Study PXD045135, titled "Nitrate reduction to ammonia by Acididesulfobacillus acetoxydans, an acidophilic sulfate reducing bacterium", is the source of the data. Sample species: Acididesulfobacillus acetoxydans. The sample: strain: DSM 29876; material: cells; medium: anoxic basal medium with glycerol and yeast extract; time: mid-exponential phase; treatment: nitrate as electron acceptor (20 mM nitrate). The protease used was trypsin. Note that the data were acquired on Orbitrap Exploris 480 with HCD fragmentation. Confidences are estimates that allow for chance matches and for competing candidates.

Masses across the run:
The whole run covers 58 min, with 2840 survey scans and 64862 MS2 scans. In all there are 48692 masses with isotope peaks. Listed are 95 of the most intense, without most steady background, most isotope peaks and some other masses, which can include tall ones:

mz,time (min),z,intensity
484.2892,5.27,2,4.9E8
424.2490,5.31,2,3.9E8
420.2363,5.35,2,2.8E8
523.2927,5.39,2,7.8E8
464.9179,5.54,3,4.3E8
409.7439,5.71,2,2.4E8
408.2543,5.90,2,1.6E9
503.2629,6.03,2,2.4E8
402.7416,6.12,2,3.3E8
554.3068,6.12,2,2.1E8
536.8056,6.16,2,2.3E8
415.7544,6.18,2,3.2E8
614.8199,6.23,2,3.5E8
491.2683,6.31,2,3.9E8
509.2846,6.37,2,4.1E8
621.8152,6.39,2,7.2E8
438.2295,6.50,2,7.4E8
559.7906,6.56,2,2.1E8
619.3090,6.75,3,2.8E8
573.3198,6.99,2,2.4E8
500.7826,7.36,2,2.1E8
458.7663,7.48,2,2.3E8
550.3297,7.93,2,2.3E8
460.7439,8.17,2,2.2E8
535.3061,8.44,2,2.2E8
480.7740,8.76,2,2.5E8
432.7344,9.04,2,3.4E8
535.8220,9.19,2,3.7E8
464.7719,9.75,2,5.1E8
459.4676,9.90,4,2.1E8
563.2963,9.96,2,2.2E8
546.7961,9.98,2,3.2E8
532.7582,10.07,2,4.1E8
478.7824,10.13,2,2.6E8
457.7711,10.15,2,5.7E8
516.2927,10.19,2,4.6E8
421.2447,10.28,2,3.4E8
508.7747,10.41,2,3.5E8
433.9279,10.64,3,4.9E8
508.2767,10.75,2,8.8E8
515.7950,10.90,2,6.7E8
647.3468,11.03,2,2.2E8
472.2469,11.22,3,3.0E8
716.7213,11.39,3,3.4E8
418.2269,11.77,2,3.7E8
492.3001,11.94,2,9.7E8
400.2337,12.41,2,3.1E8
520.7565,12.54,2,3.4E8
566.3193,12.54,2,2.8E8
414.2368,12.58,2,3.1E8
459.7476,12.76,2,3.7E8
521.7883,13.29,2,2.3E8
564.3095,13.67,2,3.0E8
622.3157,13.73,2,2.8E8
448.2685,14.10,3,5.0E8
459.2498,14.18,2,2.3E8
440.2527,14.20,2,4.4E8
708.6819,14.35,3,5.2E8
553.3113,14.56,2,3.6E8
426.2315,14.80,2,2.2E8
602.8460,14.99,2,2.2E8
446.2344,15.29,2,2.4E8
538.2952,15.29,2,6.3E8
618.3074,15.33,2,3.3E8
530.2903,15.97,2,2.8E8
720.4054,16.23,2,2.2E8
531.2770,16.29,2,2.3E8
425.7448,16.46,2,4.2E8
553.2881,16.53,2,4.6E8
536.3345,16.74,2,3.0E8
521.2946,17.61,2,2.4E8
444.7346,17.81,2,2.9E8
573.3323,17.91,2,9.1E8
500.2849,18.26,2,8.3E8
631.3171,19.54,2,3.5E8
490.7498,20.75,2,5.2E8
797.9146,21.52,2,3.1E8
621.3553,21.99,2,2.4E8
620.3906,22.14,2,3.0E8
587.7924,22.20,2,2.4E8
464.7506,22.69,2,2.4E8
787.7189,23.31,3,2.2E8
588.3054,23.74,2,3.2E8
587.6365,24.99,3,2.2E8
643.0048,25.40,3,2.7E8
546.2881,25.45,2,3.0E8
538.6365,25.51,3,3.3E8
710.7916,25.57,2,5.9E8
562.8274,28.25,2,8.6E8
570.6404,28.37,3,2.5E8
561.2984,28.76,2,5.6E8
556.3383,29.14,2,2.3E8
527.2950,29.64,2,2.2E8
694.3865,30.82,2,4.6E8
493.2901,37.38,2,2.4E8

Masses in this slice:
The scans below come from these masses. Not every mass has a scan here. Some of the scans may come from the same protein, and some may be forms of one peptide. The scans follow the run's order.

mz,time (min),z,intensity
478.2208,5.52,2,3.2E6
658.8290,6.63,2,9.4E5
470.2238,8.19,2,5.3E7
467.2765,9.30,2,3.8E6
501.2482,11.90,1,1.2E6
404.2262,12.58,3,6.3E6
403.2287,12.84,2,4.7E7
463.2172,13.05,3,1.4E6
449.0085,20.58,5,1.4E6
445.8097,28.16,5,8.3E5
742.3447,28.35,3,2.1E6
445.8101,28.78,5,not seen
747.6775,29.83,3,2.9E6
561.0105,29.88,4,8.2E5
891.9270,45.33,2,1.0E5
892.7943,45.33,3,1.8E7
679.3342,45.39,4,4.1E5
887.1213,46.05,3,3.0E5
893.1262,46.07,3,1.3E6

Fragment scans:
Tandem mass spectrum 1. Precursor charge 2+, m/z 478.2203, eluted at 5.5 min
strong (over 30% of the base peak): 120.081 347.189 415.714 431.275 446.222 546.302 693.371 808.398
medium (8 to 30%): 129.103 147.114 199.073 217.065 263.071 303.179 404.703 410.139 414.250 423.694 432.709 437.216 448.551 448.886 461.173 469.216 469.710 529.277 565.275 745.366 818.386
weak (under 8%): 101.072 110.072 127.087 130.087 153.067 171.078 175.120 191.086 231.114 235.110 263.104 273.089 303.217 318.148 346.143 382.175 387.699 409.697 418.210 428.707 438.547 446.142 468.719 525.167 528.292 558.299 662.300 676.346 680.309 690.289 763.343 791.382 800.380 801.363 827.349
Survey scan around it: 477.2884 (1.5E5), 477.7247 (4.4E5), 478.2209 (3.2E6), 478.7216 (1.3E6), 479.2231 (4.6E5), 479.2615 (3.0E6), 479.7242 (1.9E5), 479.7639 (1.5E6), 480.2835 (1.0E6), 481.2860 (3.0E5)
Candidate sequences:
#1 M[+15.9949]DFDQRK, probability 99%
Interpreted peaks:
446.222: p-CH4SO^2+
431.275: y3
693.371: y5
546.302: y4
347.189: y5^2+
120.081: imm(F)
808.398: y6
263.071: b2
199.073: b2-CH4SO
404.703: y6^2+
414.250: y3-NH3
129.103: y1-H2O
410.139: b3
147.114: y1
529.277: y4-NH3
469.710: p-NH3^2+
469.216: p-H2O^2+
346.143: b3-CH4SO
303.217: y2
525.167: b4
676.346: y5-NH3
101.072: imm(Q)
528.292: y4-H2O
130.087: y1-NH3
235.110: internal-DF-CO
263.104: internal-DF

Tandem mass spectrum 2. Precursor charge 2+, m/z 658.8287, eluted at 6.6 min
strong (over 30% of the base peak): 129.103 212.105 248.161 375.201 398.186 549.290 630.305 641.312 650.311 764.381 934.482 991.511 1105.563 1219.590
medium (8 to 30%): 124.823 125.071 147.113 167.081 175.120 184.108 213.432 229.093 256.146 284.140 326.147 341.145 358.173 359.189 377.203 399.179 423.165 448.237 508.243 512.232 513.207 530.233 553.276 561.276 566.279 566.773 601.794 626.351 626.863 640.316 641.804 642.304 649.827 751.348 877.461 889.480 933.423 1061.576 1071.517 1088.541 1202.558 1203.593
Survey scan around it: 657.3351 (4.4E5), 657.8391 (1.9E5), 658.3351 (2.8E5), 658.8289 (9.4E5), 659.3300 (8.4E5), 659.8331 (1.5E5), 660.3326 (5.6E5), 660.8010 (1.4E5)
Candidate sequences:
#1 PNNGGLSQTAETK, probability 99%
Interpreted peaks:
650.311: p-NH3^2+
764.381: y7
212.105: b2
1105.563: y11
991.511: y10
248.161: y2
1219.590: y12
129.103: y1-H2O
934.482: y9
549.290: y5
326.147: b3
448.237: y4
147.113: y1
1202.558: y12-NH3
649.827: p-H2O^2+
601.794: y12-NH3^2+
184.108: a2
640.316: b7
877.461: y8
423.165: b5-NH3
553.276: b6
751.348: b8-NH3
377.203: y3
1088.541: y11-NH3
229.093: internal-NN
359.189: y3-H2O

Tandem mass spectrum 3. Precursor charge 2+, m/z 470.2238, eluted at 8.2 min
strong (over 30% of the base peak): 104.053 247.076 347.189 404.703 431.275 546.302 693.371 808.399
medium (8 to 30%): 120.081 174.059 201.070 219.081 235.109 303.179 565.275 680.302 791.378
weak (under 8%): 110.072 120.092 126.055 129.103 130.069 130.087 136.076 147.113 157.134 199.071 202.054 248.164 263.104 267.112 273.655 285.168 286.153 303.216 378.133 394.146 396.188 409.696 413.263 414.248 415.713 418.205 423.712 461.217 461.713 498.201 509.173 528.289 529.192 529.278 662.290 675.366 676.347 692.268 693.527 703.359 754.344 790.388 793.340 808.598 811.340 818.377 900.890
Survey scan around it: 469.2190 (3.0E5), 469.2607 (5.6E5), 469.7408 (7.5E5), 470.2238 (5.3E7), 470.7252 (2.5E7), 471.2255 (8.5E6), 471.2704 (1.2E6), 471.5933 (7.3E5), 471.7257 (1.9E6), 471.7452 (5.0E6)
Relative to scan 1, the neutral mass is about 15.99 Da lighter. Shared peaks include that scan's y1, y2, y3, y4, y5, y5^2+, y6 and y6^2+. Shifted by that mass: that scan's b2 to 247.076, b3 to 394.146, b4 to 509.173.
Candidate sequences:
#1 MDFDQRK, probability 99%
Interpreted peaks:
808.399: y6
104.053: imm(M)
431.275: y3
693.371: y5
347.189: y5^2+
404.703: y6^2+
546.302: y4
247.076: b2
120.081: imm(F)
219.081: a2
791.378: y6-NH3
235.109: internal-DF-CO
676.347: y5-NH3
790.388: y6-H2O
147.113: y1
263.104: internal-DF
461.217: p-H2O^2+
461.713: p-NH3^2+
129.103: y1-H2O
414.248: y3-NH3
529.278: y4-NH3
273.655: y4^2+
130.087: y1-NH3
394.146: b3
303.216: y2
509.173: b4
675.366: y5-H2O
528.289: y4-H2O
413.263: y3-H2O
793.340: b6
396.188: y6-NH3^2+
378.133: internal-DFD
285.168: internal-QR

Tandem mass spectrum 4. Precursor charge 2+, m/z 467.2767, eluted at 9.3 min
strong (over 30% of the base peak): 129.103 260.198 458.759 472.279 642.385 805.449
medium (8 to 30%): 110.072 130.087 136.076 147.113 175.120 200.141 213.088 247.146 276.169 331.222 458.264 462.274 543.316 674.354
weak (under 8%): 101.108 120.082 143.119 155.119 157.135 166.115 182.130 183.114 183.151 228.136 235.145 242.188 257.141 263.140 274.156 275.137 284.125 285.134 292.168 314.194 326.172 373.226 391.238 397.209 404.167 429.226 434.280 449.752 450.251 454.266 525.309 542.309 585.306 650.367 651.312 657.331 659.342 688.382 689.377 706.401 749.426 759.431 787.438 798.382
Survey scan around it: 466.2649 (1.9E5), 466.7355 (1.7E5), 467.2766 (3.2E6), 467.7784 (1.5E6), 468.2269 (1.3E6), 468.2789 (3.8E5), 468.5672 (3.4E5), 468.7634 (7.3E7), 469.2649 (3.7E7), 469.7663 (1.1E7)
Candidate sequences:
#1 KYVAPDLK, probability 99%
Interpreted peaks:
129.103: y1-H2O
260.198: y2
472.279: y4
805.449: y7
642.385: y6
458.759: p-NH3^2+
674.354: b6
543.316: y5
147.113: y1
462.274: b4
130.087: y1-NH3
213.088: internal-PD
136.076: imm(Y)
391.238: b3
326.172: internal-PDL
101.108: a1
275.137: b2-NH3
274.156: b2-H2O
657.331: b6-NH3
284.125: internal-APD
292.168: b2
454.266: y4-H2O
787.438: b7
242.188: y2-H2O
397.209: internal-APDL
373.226: b3-H2O
235.145: internal-YV-CO
263.140: internal-YV
434.280: a4
525.309: y5-H2O

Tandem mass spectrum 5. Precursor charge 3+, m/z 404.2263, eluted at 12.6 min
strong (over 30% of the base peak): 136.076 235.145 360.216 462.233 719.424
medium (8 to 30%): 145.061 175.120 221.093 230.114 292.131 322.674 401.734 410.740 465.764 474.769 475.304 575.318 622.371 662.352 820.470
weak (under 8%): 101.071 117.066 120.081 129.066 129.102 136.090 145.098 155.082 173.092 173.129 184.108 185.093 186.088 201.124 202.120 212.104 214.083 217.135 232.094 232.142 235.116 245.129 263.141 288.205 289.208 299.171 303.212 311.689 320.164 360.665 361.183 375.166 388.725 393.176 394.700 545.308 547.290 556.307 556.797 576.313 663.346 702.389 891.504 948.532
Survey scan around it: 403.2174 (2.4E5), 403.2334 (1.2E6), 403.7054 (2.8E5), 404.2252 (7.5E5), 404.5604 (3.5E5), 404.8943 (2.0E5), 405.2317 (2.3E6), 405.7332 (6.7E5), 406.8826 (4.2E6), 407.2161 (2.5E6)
Candidate sequences:
#1 VYGATPFATKR, probability 99%
Interpreted peaks:
719.424: y6
136.076: imm(Y)
360.216: y6^2+
235.145: a2
622.371: y5
475.304: y4
410.740: y7^2+
175.120: y1
221.093: internal-YG
401.734: y7-H2O^2+
465.764: y9-H2O^2+
474.769: y9^2+
230.114: internal-GAT
292.131: internal-YGA
820.470: y7
948.532: y9
556.307: y10^2+
263.141: b2
120.081: imm(F)
129.066: internal-GA
245.129: b2-H2O
101.071: internal-GA-CO
173.092: internal-AT
303.212: y2
891.504: y8
393.176: internal-YGAT
212.104: internal-GAT-H2O
145.098: internal-AT-CO
545.308: internal-PFATK
155.082: internal-AT-H2O
320.164: b3
311.689: y5^2+

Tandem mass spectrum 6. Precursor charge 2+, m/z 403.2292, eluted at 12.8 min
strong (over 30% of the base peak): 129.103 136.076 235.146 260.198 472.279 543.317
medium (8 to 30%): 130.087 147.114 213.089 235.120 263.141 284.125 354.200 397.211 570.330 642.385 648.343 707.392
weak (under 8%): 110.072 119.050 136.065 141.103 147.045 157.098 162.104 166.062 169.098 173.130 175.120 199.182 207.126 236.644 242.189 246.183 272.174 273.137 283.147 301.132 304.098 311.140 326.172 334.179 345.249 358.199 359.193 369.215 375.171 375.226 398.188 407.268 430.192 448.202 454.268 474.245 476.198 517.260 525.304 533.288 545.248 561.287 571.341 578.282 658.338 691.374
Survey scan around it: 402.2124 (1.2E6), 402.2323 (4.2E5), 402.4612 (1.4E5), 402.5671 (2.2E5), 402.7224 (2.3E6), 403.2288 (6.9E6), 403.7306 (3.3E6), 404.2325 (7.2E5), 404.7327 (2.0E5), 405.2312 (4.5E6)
Relative to scan 4, the neutral mass is about 128.10 Da lighter. Shared peaks include that scan's y1, y2, y4, y5 and y6. Moved by the same mass: scan 4's b3 to 263.141 (b2 here), b4 to 334.179 (b3 here).
Candidate sequences:
#1 YVAPDLK, probability 99%
Interpreted peaks:
136.076: imm(Y)
543.317: y5
235.146: a2
129.103: y1-H2O
260.198: y2
472.279: y4
147.114: y1
642.385: y6
263.141: b2
284.125: internal-APD
130.087: y1-NH3
213.089: internal-PD
397.211: internal-APDL
525.304: y5-H2O
375.226: y3
326.172: internal-PDL
169.098: internal-AP
242.189: y2-H2O
141.103: internal-AP-CO
236.644: y4^2+
334.179: b3
454.268: y4-H2O
358.199: y3-NH3

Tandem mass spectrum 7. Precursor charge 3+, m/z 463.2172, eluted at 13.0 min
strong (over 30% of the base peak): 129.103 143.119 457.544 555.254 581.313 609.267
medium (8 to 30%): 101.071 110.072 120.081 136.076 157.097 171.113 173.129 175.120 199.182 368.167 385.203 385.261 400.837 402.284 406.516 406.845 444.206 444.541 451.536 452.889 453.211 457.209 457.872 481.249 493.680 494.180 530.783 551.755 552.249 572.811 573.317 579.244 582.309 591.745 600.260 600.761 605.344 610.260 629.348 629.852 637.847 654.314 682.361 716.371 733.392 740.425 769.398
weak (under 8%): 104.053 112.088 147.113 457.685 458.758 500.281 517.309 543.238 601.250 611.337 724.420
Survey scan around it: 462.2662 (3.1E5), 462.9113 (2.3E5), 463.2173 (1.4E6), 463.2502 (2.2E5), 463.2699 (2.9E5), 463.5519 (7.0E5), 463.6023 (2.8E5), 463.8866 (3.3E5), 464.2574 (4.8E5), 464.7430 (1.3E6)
Candidate sequences:
#1 GIDAFNSQDKVR, carrying a calcium ion in place of two protons (+37.947 Da) at an undetermined site, probability 40%
#2 anything else, probability 60%
Interpreted peaks:
143.119: a2
609.267: y10^2+
555.254: y4
457.544: p-NH3^3+
600.761: y10-NH3^2+
457.209: p-H2O^3+
600.260: y10-H2O^2+
175.120: y1
551.755: y9^2+
406.516: y10^3+
402.284: y3
385.261: y3-NH3
120.081: imm(F)
444.541: y11^3+ M+1
101.071: imm(Q)
171.113: b2
444.206: y11^3+
601.250: b6-NH3
112.088: imm(R-NH3)
543.238: y9-NH3^2+

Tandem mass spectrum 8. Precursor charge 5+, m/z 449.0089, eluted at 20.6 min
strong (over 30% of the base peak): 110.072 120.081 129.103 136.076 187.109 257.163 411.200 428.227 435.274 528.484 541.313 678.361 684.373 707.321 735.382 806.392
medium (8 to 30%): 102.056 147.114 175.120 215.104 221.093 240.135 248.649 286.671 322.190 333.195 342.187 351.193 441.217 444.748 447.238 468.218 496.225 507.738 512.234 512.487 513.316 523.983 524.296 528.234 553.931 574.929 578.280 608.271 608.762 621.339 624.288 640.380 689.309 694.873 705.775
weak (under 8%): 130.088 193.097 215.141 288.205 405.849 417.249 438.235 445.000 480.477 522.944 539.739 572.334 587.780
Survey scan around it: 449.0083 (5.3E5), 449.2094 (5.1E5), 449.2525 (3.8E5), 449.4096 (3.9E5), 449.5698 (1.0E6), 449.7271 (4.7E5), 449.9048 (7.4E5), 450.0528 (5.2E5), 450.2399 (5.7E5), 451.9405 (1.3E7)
Candidate sequences:
#1 IEEFHQEIHDM[+15.9949]DEHLFR, probability 99%
Interpreted peaks:
110.072: imm(H)
120.081: imm(F)
435.274: y3
342.187: y5-H2O^2+
322.190: y2
102.056: imm(E)
351.193: y5^2+
507.738: y8-CH4SO^2+
574.929: y13^3+
175.120: y1
286.671: y4^2+
608.271: y9^2+
539.739: y8^2+
215.141: a2
572.334: y4
405.849: y9^3+
Looks chimeric with: KGQNIVEMNWK (3+), giving y1 147.114, y2 333.195, b4 428.227, y3 447.238, b5 541.313, y4 578.280, b6 640.380, y5 707.321, y6 806.392

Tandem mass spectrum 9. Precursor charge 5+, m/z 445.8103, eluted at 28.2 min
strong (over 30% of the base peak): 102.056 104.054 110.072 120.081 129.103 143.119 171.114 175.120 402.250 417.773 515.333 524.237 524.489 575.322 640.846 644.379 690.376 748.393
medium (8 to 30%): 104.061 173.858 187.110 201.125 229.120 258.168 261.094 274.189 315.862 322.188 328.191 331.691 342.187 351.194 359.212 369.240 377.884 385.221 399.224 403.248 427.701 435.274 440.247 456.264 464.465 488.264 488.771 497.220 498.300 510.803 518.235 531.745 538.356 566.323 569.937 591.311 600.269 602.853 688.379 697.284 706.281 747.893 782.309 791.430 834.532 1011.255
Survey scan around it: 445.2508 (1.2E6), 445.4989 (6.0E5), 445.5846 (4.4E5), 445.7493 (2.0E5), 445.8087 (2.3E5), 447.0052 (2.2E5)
Compared with scan 8, the neutral mass is about 15.99 Da lighter. The peaks in common include scan 8's y1, y2, y3 and y5^2+. Shifted by that mass, divided by the ion's charge: scan 8's y8^2+ to 531.745, y9^2+ to 600.269.
Candidate sequences:
#1 IEEFHQEIHDMDEHLFR, probability 90%
Interpreted peaks:
120.081: imm(F)
110.072: imm(H)
104.054: imm(M)
102.056: imm(E)
175.120: y1
342.187: y5-H2O^2+
435.274: y3
322.188: y2
351.194: y5^2+
531.745: y8^2+
600.269: y9^2+
497.220: internal-IHDM
Looks chimeric with: MKVPSFELQVR (3+), giving y2 274.189, b3 359.212, y3 402.250, b4 456.264, y4 515.333, y5 644.379

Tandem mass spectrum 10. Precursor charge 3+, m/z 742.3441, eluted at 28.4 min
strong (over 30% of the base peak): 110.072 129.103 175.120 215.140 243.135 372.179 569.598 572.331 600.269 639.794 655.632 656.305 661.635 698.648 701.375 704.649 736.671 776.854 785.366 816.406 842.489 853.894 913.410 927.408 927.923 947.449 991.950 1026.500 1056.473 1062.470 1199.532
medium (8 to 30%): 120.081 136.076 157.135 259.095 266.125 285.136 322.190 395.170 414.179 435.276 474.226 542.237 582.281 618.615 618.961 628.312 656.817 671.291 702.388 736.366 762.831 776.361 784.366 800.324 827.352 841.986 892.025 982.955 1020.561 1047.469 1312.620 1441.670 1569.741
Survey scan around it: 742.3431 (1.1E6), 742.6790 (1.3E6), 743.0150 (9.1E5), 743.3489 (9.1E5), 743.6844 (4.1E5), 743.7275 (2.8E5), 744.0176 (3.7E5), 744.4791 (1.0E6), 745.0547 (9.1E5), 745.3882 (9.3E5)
The same neutral mass as scan 9, at another charge and at about the same time. Shared peaks include that scan's y1, y2, y3 and y9^2+.
Candidate sequences:
#1 IEEFHQEIHDMDEHLFR, probability 99%
Interpreted peaks:
110.072: imm(H)
853.894: y13^2+
1062.470: y8
243.135: b2
991.950: y15^2+
215.140: a2
947.449: y7
701.375: y5
600.269: y9^2+
776.854: y12-NH3^2+
1199.532: y9
913.410: b7
1056.473: y16^2+
785.366: y12^2+
372.179: b3
656.305: b5
661.635: y15^3+
175.120: y1
1026.500: b8
736.671: p-NH3^3+
639.794: b10^2+
572.331: y4
816.406: y6
704.649: y16^3+
656.817: y10^2+
982.955: y15-H2O^2+
784.366: b6
435.276: y3
1441.670: y11
762.831: b12^2+
776.361: y12-H2O^2+
628.312: a5
582.281: b9^2+
322.190: y2
1047.469: y16-H2O^2+
1312.620: y10
120.081: imm(F)
542.237: internal-EFHQ
827.352: b13^2+
285.136: internal-FH
474.226: y7^2+
1569.741: y12
395.170: internal-HQE
266.125: internal-HQ
259.095: internal-EE
414.179: internal-EFH

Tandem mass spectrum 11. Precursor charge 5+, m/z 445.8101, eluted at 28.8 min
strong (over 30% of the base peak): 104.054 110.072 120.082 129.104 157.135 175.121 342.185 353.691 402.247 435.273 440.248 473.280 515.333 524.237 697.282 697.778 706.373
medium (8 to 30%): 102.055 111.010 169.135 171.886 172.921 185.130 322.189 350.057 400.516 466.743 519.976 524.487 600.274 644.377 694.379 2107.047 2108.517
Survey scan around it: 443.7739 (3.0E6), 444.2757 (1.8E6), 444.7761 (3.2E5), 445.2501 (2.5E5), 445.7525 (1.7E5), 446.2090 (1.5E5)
Same precursor as scan 9. The peaks in common include that scan's y1, y2, y3 and y9^2+.
Candidate sequences:
#1 IEEFHQEIHDMDEHLFR, probability 90%
Interpreted peaks:
110.072: imm(H)
120.082: imm(F)
435.273: y3
104.054: imm(M)
342.185: y5-H2O^2+
175.121: y1
102.055: imm(E)
400.516: y9^3+
600.274: y9^2+
322.189: y2

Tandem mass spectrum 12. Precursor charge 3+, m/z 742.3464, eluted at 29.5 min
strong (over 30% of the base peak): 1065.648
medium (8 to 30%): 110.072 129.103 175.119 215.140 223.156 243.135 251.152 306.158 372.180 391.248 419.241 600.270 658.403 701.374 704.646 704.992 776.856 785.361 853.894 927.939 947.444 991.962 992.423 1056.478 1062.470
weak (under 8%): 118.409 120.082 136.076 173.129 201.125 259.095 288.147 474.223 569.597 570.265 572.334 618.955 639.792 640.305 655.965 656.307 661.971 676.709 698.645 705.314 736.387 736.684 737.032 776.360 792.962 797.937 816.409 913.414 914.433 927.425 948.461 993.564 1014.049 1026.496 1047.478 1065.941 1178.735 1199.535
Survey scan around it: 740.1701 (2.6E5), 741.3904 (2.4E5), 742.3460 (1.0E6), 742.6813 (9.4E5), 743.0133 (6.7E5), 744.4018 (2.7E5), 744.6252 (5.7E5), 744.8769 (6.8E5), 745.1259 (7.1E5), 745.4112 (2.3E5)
Same precursor as scan 10. Shared peaks include that scan's y8, y9, y9^2+, y12^2+, y13^2+, y15^2+, y16^2+ and y16^3+.
Candidate sequences:
#1 IEEFHQEIHDMDEHLFR, probability 99%
Interpreted peaks:
110.072: imm(H)
1062.470: y8
215.140: a2
853.894: y13^2+
243.135: b2
175.119: y1
947.444: y7
704.646: y16^3+
600.270: y9^2+
1056.478: y16^2+
701.374: y5
776.856: y12-NH3^2+
991.962: y15^2+
785.361: y12^2+
372.180: b3
913.414: b7
816.409: y6
656.307: b5
1199.535: y9
705.314: b11^2+
639.792: b10^2+
572.334: y4
776.360: y12-H2O^2+
120.082: imm(F)
927.425: y14^2+
1026.496: b8
474.223: y7^2+
1047.478: y16-H2O^2+

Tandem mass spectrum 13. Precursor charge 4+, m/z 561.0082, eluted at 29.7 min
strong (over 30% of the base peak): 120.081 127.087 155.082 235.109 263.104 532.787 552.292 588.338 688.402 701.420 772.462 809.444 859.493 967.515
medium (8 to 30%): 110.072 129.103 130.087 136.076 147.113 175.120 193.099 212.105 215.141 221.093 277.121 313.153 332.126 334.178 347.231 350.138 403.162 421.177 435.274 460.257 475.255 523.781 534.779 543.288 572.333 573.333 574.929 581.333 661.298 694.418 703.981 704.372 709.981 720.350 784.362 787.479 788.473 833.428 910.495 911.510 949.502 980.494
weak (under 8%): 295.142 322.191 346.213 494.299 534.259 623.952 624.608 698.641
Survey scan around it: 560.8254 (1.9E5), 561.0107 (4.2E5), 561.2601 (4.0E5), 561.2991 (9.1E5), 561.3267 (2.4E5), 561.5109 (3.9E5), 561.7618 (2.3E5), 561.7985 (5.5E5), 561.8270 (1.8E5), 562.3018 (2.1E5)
Same neutral mass as scan 8, in a different charge state, but 9 min later. Recurring here: that scan's y1, y2, y3, y4 and y13^3+.
Candidate sequences:
#1 IEEFHQEIHDM[+15.9949]DEHLFR, probability 90%
Interpreted peaks:
120.081: imm(F)
110.072: imm(H)
215.141: a2
709.981: y16^3+
574.929: y13^3+
572.333: y4
175.120: y1
784.362: b6
435.274: y3
623.952: y14^3+
322.191: y2
Looks chimeric with: DFSAIIEQAK (2+), giving y1 147.113, b2 263.104, y3 346.213, b3 350.138, b4 421.177, y4 475.255, b5 534.259, y5 588.338, y6 701.420, y7 772.462, y8 859.493

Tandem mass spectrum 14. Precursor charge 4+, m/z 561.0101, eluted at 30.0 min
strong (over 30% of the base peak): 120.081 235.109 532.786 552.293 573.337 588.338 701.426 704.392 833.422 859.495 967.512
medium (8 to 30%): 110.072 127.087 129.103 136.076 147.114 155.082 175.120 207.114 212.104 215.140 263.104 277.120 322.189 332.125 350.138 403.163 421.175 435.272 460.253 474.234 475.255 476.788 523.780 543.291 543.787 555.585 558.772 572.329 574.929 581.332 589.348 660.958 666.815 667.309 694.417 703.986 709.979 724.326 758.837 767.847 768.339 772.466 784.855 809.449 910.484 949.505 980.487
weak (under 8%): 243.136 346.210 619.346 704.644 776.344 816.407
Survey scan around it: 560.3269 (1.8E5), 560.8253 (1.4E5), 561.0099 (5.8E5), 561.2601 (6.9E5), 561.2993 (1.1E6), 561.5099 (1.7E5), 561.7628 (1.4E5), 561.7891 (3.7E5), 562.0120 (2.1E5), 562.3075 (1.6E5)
Same neutral mass as scan 8, in a different charge state, but 9 min later. The peaks in common include that scan's y1, y2, y3, y4 and y13^3+.
Candidate sequences:
#1 IEEFHQEIHDM[+15.9949]DEHLFR, probability 99%
Interpreted peaks:
120.081: imm(F)
110.072: imm(H)
215.140: a2
709.979: y16^3+
175.120: y1
784.855: y12-NH3^2+
574.929: y13^3+
435.272: y3
322.189: y2
572.329: y4
243.136: b2
816.407: y6
Looks chimeric with: DFSAIIEQAK (2+), giving y1 147.114, b2 263.104, y3 346.210, b3 350.138, b4 421.175, y4 475.255, y5 588.338, y6 701.426, y7 772.466, y8 859.495

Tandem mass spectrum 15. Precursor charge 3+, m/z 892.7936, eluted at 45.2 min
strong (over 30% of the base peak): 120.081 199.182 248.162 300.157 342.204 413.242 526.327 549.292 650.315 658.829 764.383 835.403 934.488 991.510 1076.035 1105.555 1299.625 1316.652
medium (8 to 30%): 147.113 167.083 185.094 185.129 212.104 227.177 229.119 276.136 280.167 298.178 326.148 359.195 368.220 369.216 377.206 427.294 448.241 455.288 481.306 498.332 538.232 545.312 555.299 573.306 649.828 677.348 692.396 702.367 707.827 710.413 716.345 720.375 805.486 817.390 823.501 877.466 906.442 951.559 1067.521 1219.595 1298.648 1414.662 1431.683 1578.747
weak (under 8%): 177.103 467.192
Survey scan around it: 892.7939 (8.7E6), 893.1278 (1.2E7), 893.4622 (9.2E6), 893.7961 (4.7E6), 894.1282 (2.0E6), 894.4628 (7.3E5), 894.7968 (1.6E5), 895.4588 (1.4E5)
Relative to scan 2, this peptide measures about 1359.72 Da heavier. The peaks in common include scan 2's y4, y5, y7, y8, y9, y10, y11 and y12.
Candidate sequences:
#1 LIDLAPSIAGFFDPNNGGLSQTAETK, probability 99%
Interpreted peaks:
342.204: b3
1316.652: y13
658.829: y13^2+
413.242: internal-IDLA
764.383: y7
120.081: imm(F)
991.510: y10
300.157: internal-DLA
526.327: b5
199.182: a2
1105.555: y11
248.162: y2
934.488: y9
549.292: y5
650.315: y13-NH3^2+
1076.035: y21^2+
1299.625: y13-NH3
455.288: b4
227.177: b2
448.241: y4
369.216: internal-LAPS
1431.683: y14
498.332: a5
212.104: internal-PN
427.294: a4
677.348: y6
377.206: y3
877.466: y8
1219.595: y12
573.306: internal-PSIAGF
229.119: internal-ID
710.413: b7
359.195: y3-H2O
280.167: internal-PSI-H2O
298.178: internal-PSI
1067.521: y21-NH3^2+
185.094: internal-PS
185.129: internal-LA
1578.747: y15
147.113: y1
692.396: b7-H2O
823.501: b8
326.148: internal-PNN
716.345: y14^2+
167.083: internal-PS-H2O
805.486: b8-H2O
707.827: y14-NH3^2+
1414.662: y14-NH3
951.559: b10
1298.648: y13-H2O
649.828: y13-H2O^2+
276.136: internal-AGF
467.192: internal-GFFD

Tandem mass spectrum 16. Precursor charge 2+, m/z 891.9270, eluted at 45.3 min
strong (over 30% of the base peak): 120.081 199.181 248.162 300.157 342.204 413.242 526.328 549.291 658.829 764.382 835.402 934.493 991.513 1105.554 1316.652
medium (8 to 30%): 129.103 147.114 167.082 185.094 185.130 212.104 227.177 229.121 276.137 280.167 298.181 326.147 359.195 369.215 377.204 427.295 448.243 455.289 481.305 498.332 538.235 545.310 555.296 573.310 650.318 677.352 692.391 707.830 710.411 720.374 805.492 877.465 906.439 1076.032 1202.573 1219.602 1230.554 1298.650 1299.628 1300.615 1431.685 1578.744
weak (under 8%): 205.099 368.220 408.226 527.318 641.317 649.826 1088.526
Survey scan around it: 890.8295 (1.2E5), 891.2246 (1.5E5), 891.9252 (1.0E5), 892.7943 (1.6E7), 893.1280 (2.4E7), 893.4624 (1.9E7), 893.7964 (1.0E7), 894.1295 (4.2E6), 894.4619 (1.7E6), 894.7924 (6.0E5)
Relative to scan 2, this peptide measures about 466.20 Da heavier. Shared peaks include that scan's y4, y5, y7, y8, y9, y10, y11 and y12.
Candidate sequences:
#1 GFFDPNNGGLSQTAETK, probability 99%
Interpreted peaks:
1316.652: y13
764.382: y7
658.829: y13^2+
120.081: imm(F)
991.513: y10
1105.554: y11
549.291: y5
248.162: y2
934.493: y9
1299.628: y13-NH3
650.318: y13-NH3^2+
1431.685: y14
448.243: y4
1219.602: y12
212.104: internal-PN
877.465: y8
677.352: y6
1298.650: y13-H2O
359.195: y3-H2O
1578.744: y15
147.114: y1
326.147: internal-PNN
377.204: y3
129.103: y1-H2O
1202.573: y12-NH3
707.830: y14-NH3^2+
1088.526: y11-NH3
649.826: y13-H2O^2+
205.099: b2

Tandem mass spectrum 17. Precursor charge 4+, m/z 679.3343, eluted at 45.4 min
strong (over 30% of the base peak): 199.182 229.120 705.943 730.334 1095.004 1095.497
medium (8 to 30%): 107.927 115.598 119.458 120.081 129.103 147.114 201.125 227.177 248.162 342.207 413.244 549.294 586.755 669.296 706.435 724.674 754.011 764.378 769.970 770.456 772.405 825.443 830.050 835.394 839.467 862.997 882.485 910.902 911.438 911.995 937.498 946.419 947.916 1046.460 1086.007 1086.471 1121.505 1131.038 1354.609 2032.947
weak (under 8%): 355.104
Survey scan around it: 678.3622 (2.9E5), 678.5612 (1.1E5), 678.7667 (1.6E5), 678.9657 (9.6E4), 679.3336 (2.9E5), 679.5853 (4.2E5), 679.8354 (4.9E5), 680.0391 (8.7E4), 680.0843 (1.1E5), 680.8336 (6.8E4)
Candidate sequences:
#1 LIDLAPSIAGFFDPNNGGLSQTAETK plus a calcium ion in place of two protons (+37.947 Da), site not determined, probability 40%
#2 anything else, probability 60%
Interpreted peaks:
199.182: a2
1095.497: y21^2+ M+1
1095.004: y21^2+
342.207: b3
248.162: y2
764.378: y7
946.419: y18^2+
120.081: imm(F)
129.103: y1-H2O
1121.505: y22-H2O^2+
549.294: y5
147.114: y1
227.177: b2
910.902: y17^2+
1086.007: y21-H2O^2+
1086.471: y21-NH3^2+
1046.460: y20^2+
413.244: internal-IDLA

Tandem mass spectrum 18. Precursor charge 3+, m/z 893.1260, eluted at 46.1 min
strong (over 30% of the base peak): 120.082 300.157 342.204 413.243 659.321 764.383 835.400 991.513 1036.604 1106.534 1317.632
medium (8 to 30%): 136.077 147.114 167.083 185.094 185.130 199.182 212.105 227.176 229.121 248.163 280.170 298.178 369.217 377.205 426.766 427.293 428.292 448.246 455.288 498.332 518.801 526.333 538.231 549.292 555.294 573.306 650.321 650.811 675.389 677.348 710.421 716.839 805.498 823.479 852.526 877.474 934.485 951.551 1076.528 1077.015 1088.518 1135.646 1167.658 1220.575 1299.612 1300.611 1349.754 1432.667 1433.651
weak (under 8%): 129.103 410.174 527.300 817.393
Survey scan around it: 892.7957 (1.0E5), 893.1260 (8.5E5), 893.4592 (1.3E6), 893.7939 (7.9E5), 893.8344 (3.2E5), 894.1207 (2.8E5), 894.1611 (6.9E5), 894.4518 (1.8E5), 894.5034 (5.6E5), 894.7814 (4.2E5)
Against scan 15, this peptide measures about 1.00 Da heavier. The peaks in common include scan 15's y3, y4, y5, y6, y7, y8, y9 and y10. Moved by the same mass, divided by the ion's charge: that scan's y11 to 1106.534, y12 to 1220.575, y13 to 1317.632, y13^2+ to 659.321, y14 to 1432.667.
Candidate sequences:
#1 LIDLAPSIAGFFDPNN[+0.9840]GGLSQTAETK, probability 98%
Interpreted peaks:
659.321: y13^2+
1317.632: y13
413.243: internal-IDLA
342.204: b3
120.082: imm(F)
764.383: y7
1106.534: y11
991.513: y10
300.157: internal-DLA
526.333: b5
934.485: y9
199.182: a2
248.163: y2
455.288: b4
1220.575: y12
1432.667: y14
1076.528: y21^2+
549.292: y5
1300.611: y13-NH3
650.811: y13-NH3^2+
212.105: internal-PN
229.121: internal-ID
573.306: internal-PSIAGF
716.839: y14^2+
369.217: internal-LAPS
185.094: internal-PS
427.293: a4
823.479: b8
951.551: b10
227.176: b2
677.348: y6
877.474: y8
298.178: internal-PSI
650.321: y13-H2O^2+
147.114: y1
805.498: b8-H2O
1299.612: y13-H2O
167.083: internal-PS-H2O
448.246: y4
1088.518: y11-H2O
498.332: a5
185.130: internal-LA
377.205: y3
710.421: b7
129.103: y1-H2O
410.174: internal-FFD

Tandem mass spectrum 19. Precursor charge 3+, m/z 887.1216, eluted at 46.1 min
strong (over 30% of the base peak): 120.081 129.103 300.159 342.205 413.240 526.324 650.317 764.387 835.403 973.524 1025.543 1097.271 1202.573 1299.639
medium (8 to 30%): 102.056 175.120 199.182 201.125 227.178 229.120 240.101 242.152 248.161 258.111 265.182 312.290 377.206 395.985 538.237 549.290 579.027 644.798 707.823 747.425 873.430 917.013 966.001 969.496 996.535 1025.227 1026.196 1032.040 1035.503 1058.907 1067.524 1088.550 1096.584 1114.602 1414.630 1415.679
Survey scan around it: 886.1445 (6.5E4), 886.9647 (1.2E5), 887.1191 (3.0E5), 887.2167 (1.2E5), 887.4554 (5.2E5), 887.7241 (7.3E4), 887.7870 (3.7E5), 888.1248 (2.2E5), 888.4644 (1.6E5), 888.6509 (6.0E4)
Candidate sequences:
#1 LIDLAPSIAGFFDPN[-17.0265]NGGLSQTAETK, probability 20%
#2 LIDLAPSIAGFFDPNN[-17.0265]GGLSQTAETK, probability 20%
#3 anything else, probability 60%
Positional isomers that this scan does not fully resolve.
Interpreted peaks under the best match:
1299.639: y13
650.317: y13^2+
120.081: imm(F)
342.205: b3
413.240: internal-IDLA
764.387: y7
300.159: internal-DLA
129.103: y1-H2O
1202.573: y12
526.324: b5
248.161: y2
707.823: y14^2+
1414.630: y14
1088.550: y11-NH3
229.120: internal-ID
1067.524: y21^2+
549.290: y5
377.206: y3
199.182: a2
227.178: b2
242.152: internal-IAG
201.125: internal-SI
102.056: imm(E)

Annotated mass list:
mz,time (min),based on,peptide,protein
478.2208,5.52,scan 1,M[+15.9949]DFDQRK,Uncharacterized protein (A0A8S0X2Z7)
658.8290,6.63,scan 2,PNNGGLSQTAETK,Uncharacterized protein (A0A8S0X2Z7)
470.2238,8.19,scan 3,MDFDQRK,Uncharacterized protein (A0A8S0X2Z7)
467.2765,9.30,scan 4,KYVAPDLK,Uncharacterized protein (A0A8S0X2Z7)
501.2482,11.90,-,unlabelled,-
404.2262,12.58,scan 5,VYGATPFATKR,Uncharacterized protein (A0A8S0X2Z7)
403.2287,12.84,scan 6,YVAPDLK,Uncharacterized protein (A0A8S0X2Z7)
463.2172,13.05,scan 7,"GIDAFNSQDKVR, carrying a calcium ion in place of two protons (+37.947 Da) at an undetermined site (only a guess)","Uncharacterized protein (A0A8S0X2Z7), if the peptide is right"
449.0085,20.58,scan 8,IEEFHQEIHDM[+15.9949]DEHLFR,Uncharacterized protein (A0A8S0X2Z7)
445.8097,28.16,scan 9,IEEFHQEIHDMDEHLFR,Uncharacterized protein (A0A8S0X2Z7)
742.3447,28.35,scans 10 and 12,IEEFHQEIHDMDEHLFR,Uncharacterized protein (A0A8S0X2Z7)
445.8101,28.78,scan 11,IEEFHQEIHDMDEHLFR,Uncharacterized protein (A0A8S0X2Z7)
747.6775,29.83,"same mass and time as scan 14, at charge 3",IEEFHQEIHDM[+15.9949]DEHLFR,Uncharacterized protein (A0A8S0X2Z7)
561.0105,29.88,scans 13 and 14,IEEFHQEIHDM[+15.9949]DEHLFR,Uncharacterized protein (A0A8S0X2Z7)
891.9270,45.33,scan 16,GFFDPNNGGLSQTAETK,Uncharacterized protein (A0A8S0X2Z7)
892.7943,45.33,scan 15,LIDLAPSIAGFFDPNNGGLSQTAETK,Uncharacterized protein (A0A8S0X2Z7)
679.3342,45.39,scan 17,"LIDLAPSIAGFFDPNNGGLSQTAETK, carrying a calcium ion in place of two protons (+37.947 Da) at an undetermined site (only a guess)","Uncharacterized protein (A0A8S0X2Z7), if the peptide is right"
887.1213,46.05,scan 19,LIDLAPSIAGFFDPN[-17.0265]NGGLSQTAETK (only a guess),"Uncharacterized protein (A0A8S0X2Z7), if the peptide is right"
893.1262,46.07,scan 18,LIDLAPSIAGFFDPNN[+0.9840]GGLSQTAETK,Uncharacterized protein (A0A8S0X2Z7)

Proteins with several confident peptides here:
- Scans 1, 2, 3, 4, 5, 6, 8, 9, 10, 11, 12, 13, 14, 15, 16 and 18: 8 peptides of Uncharacterized protein (DEACI_0266, A0A8S0X2Z7). These scans cover residues 1-7, 118-151, 231-247 and 254-264 of its 264 residues. Scans 7, 17 and 19 may belong here too.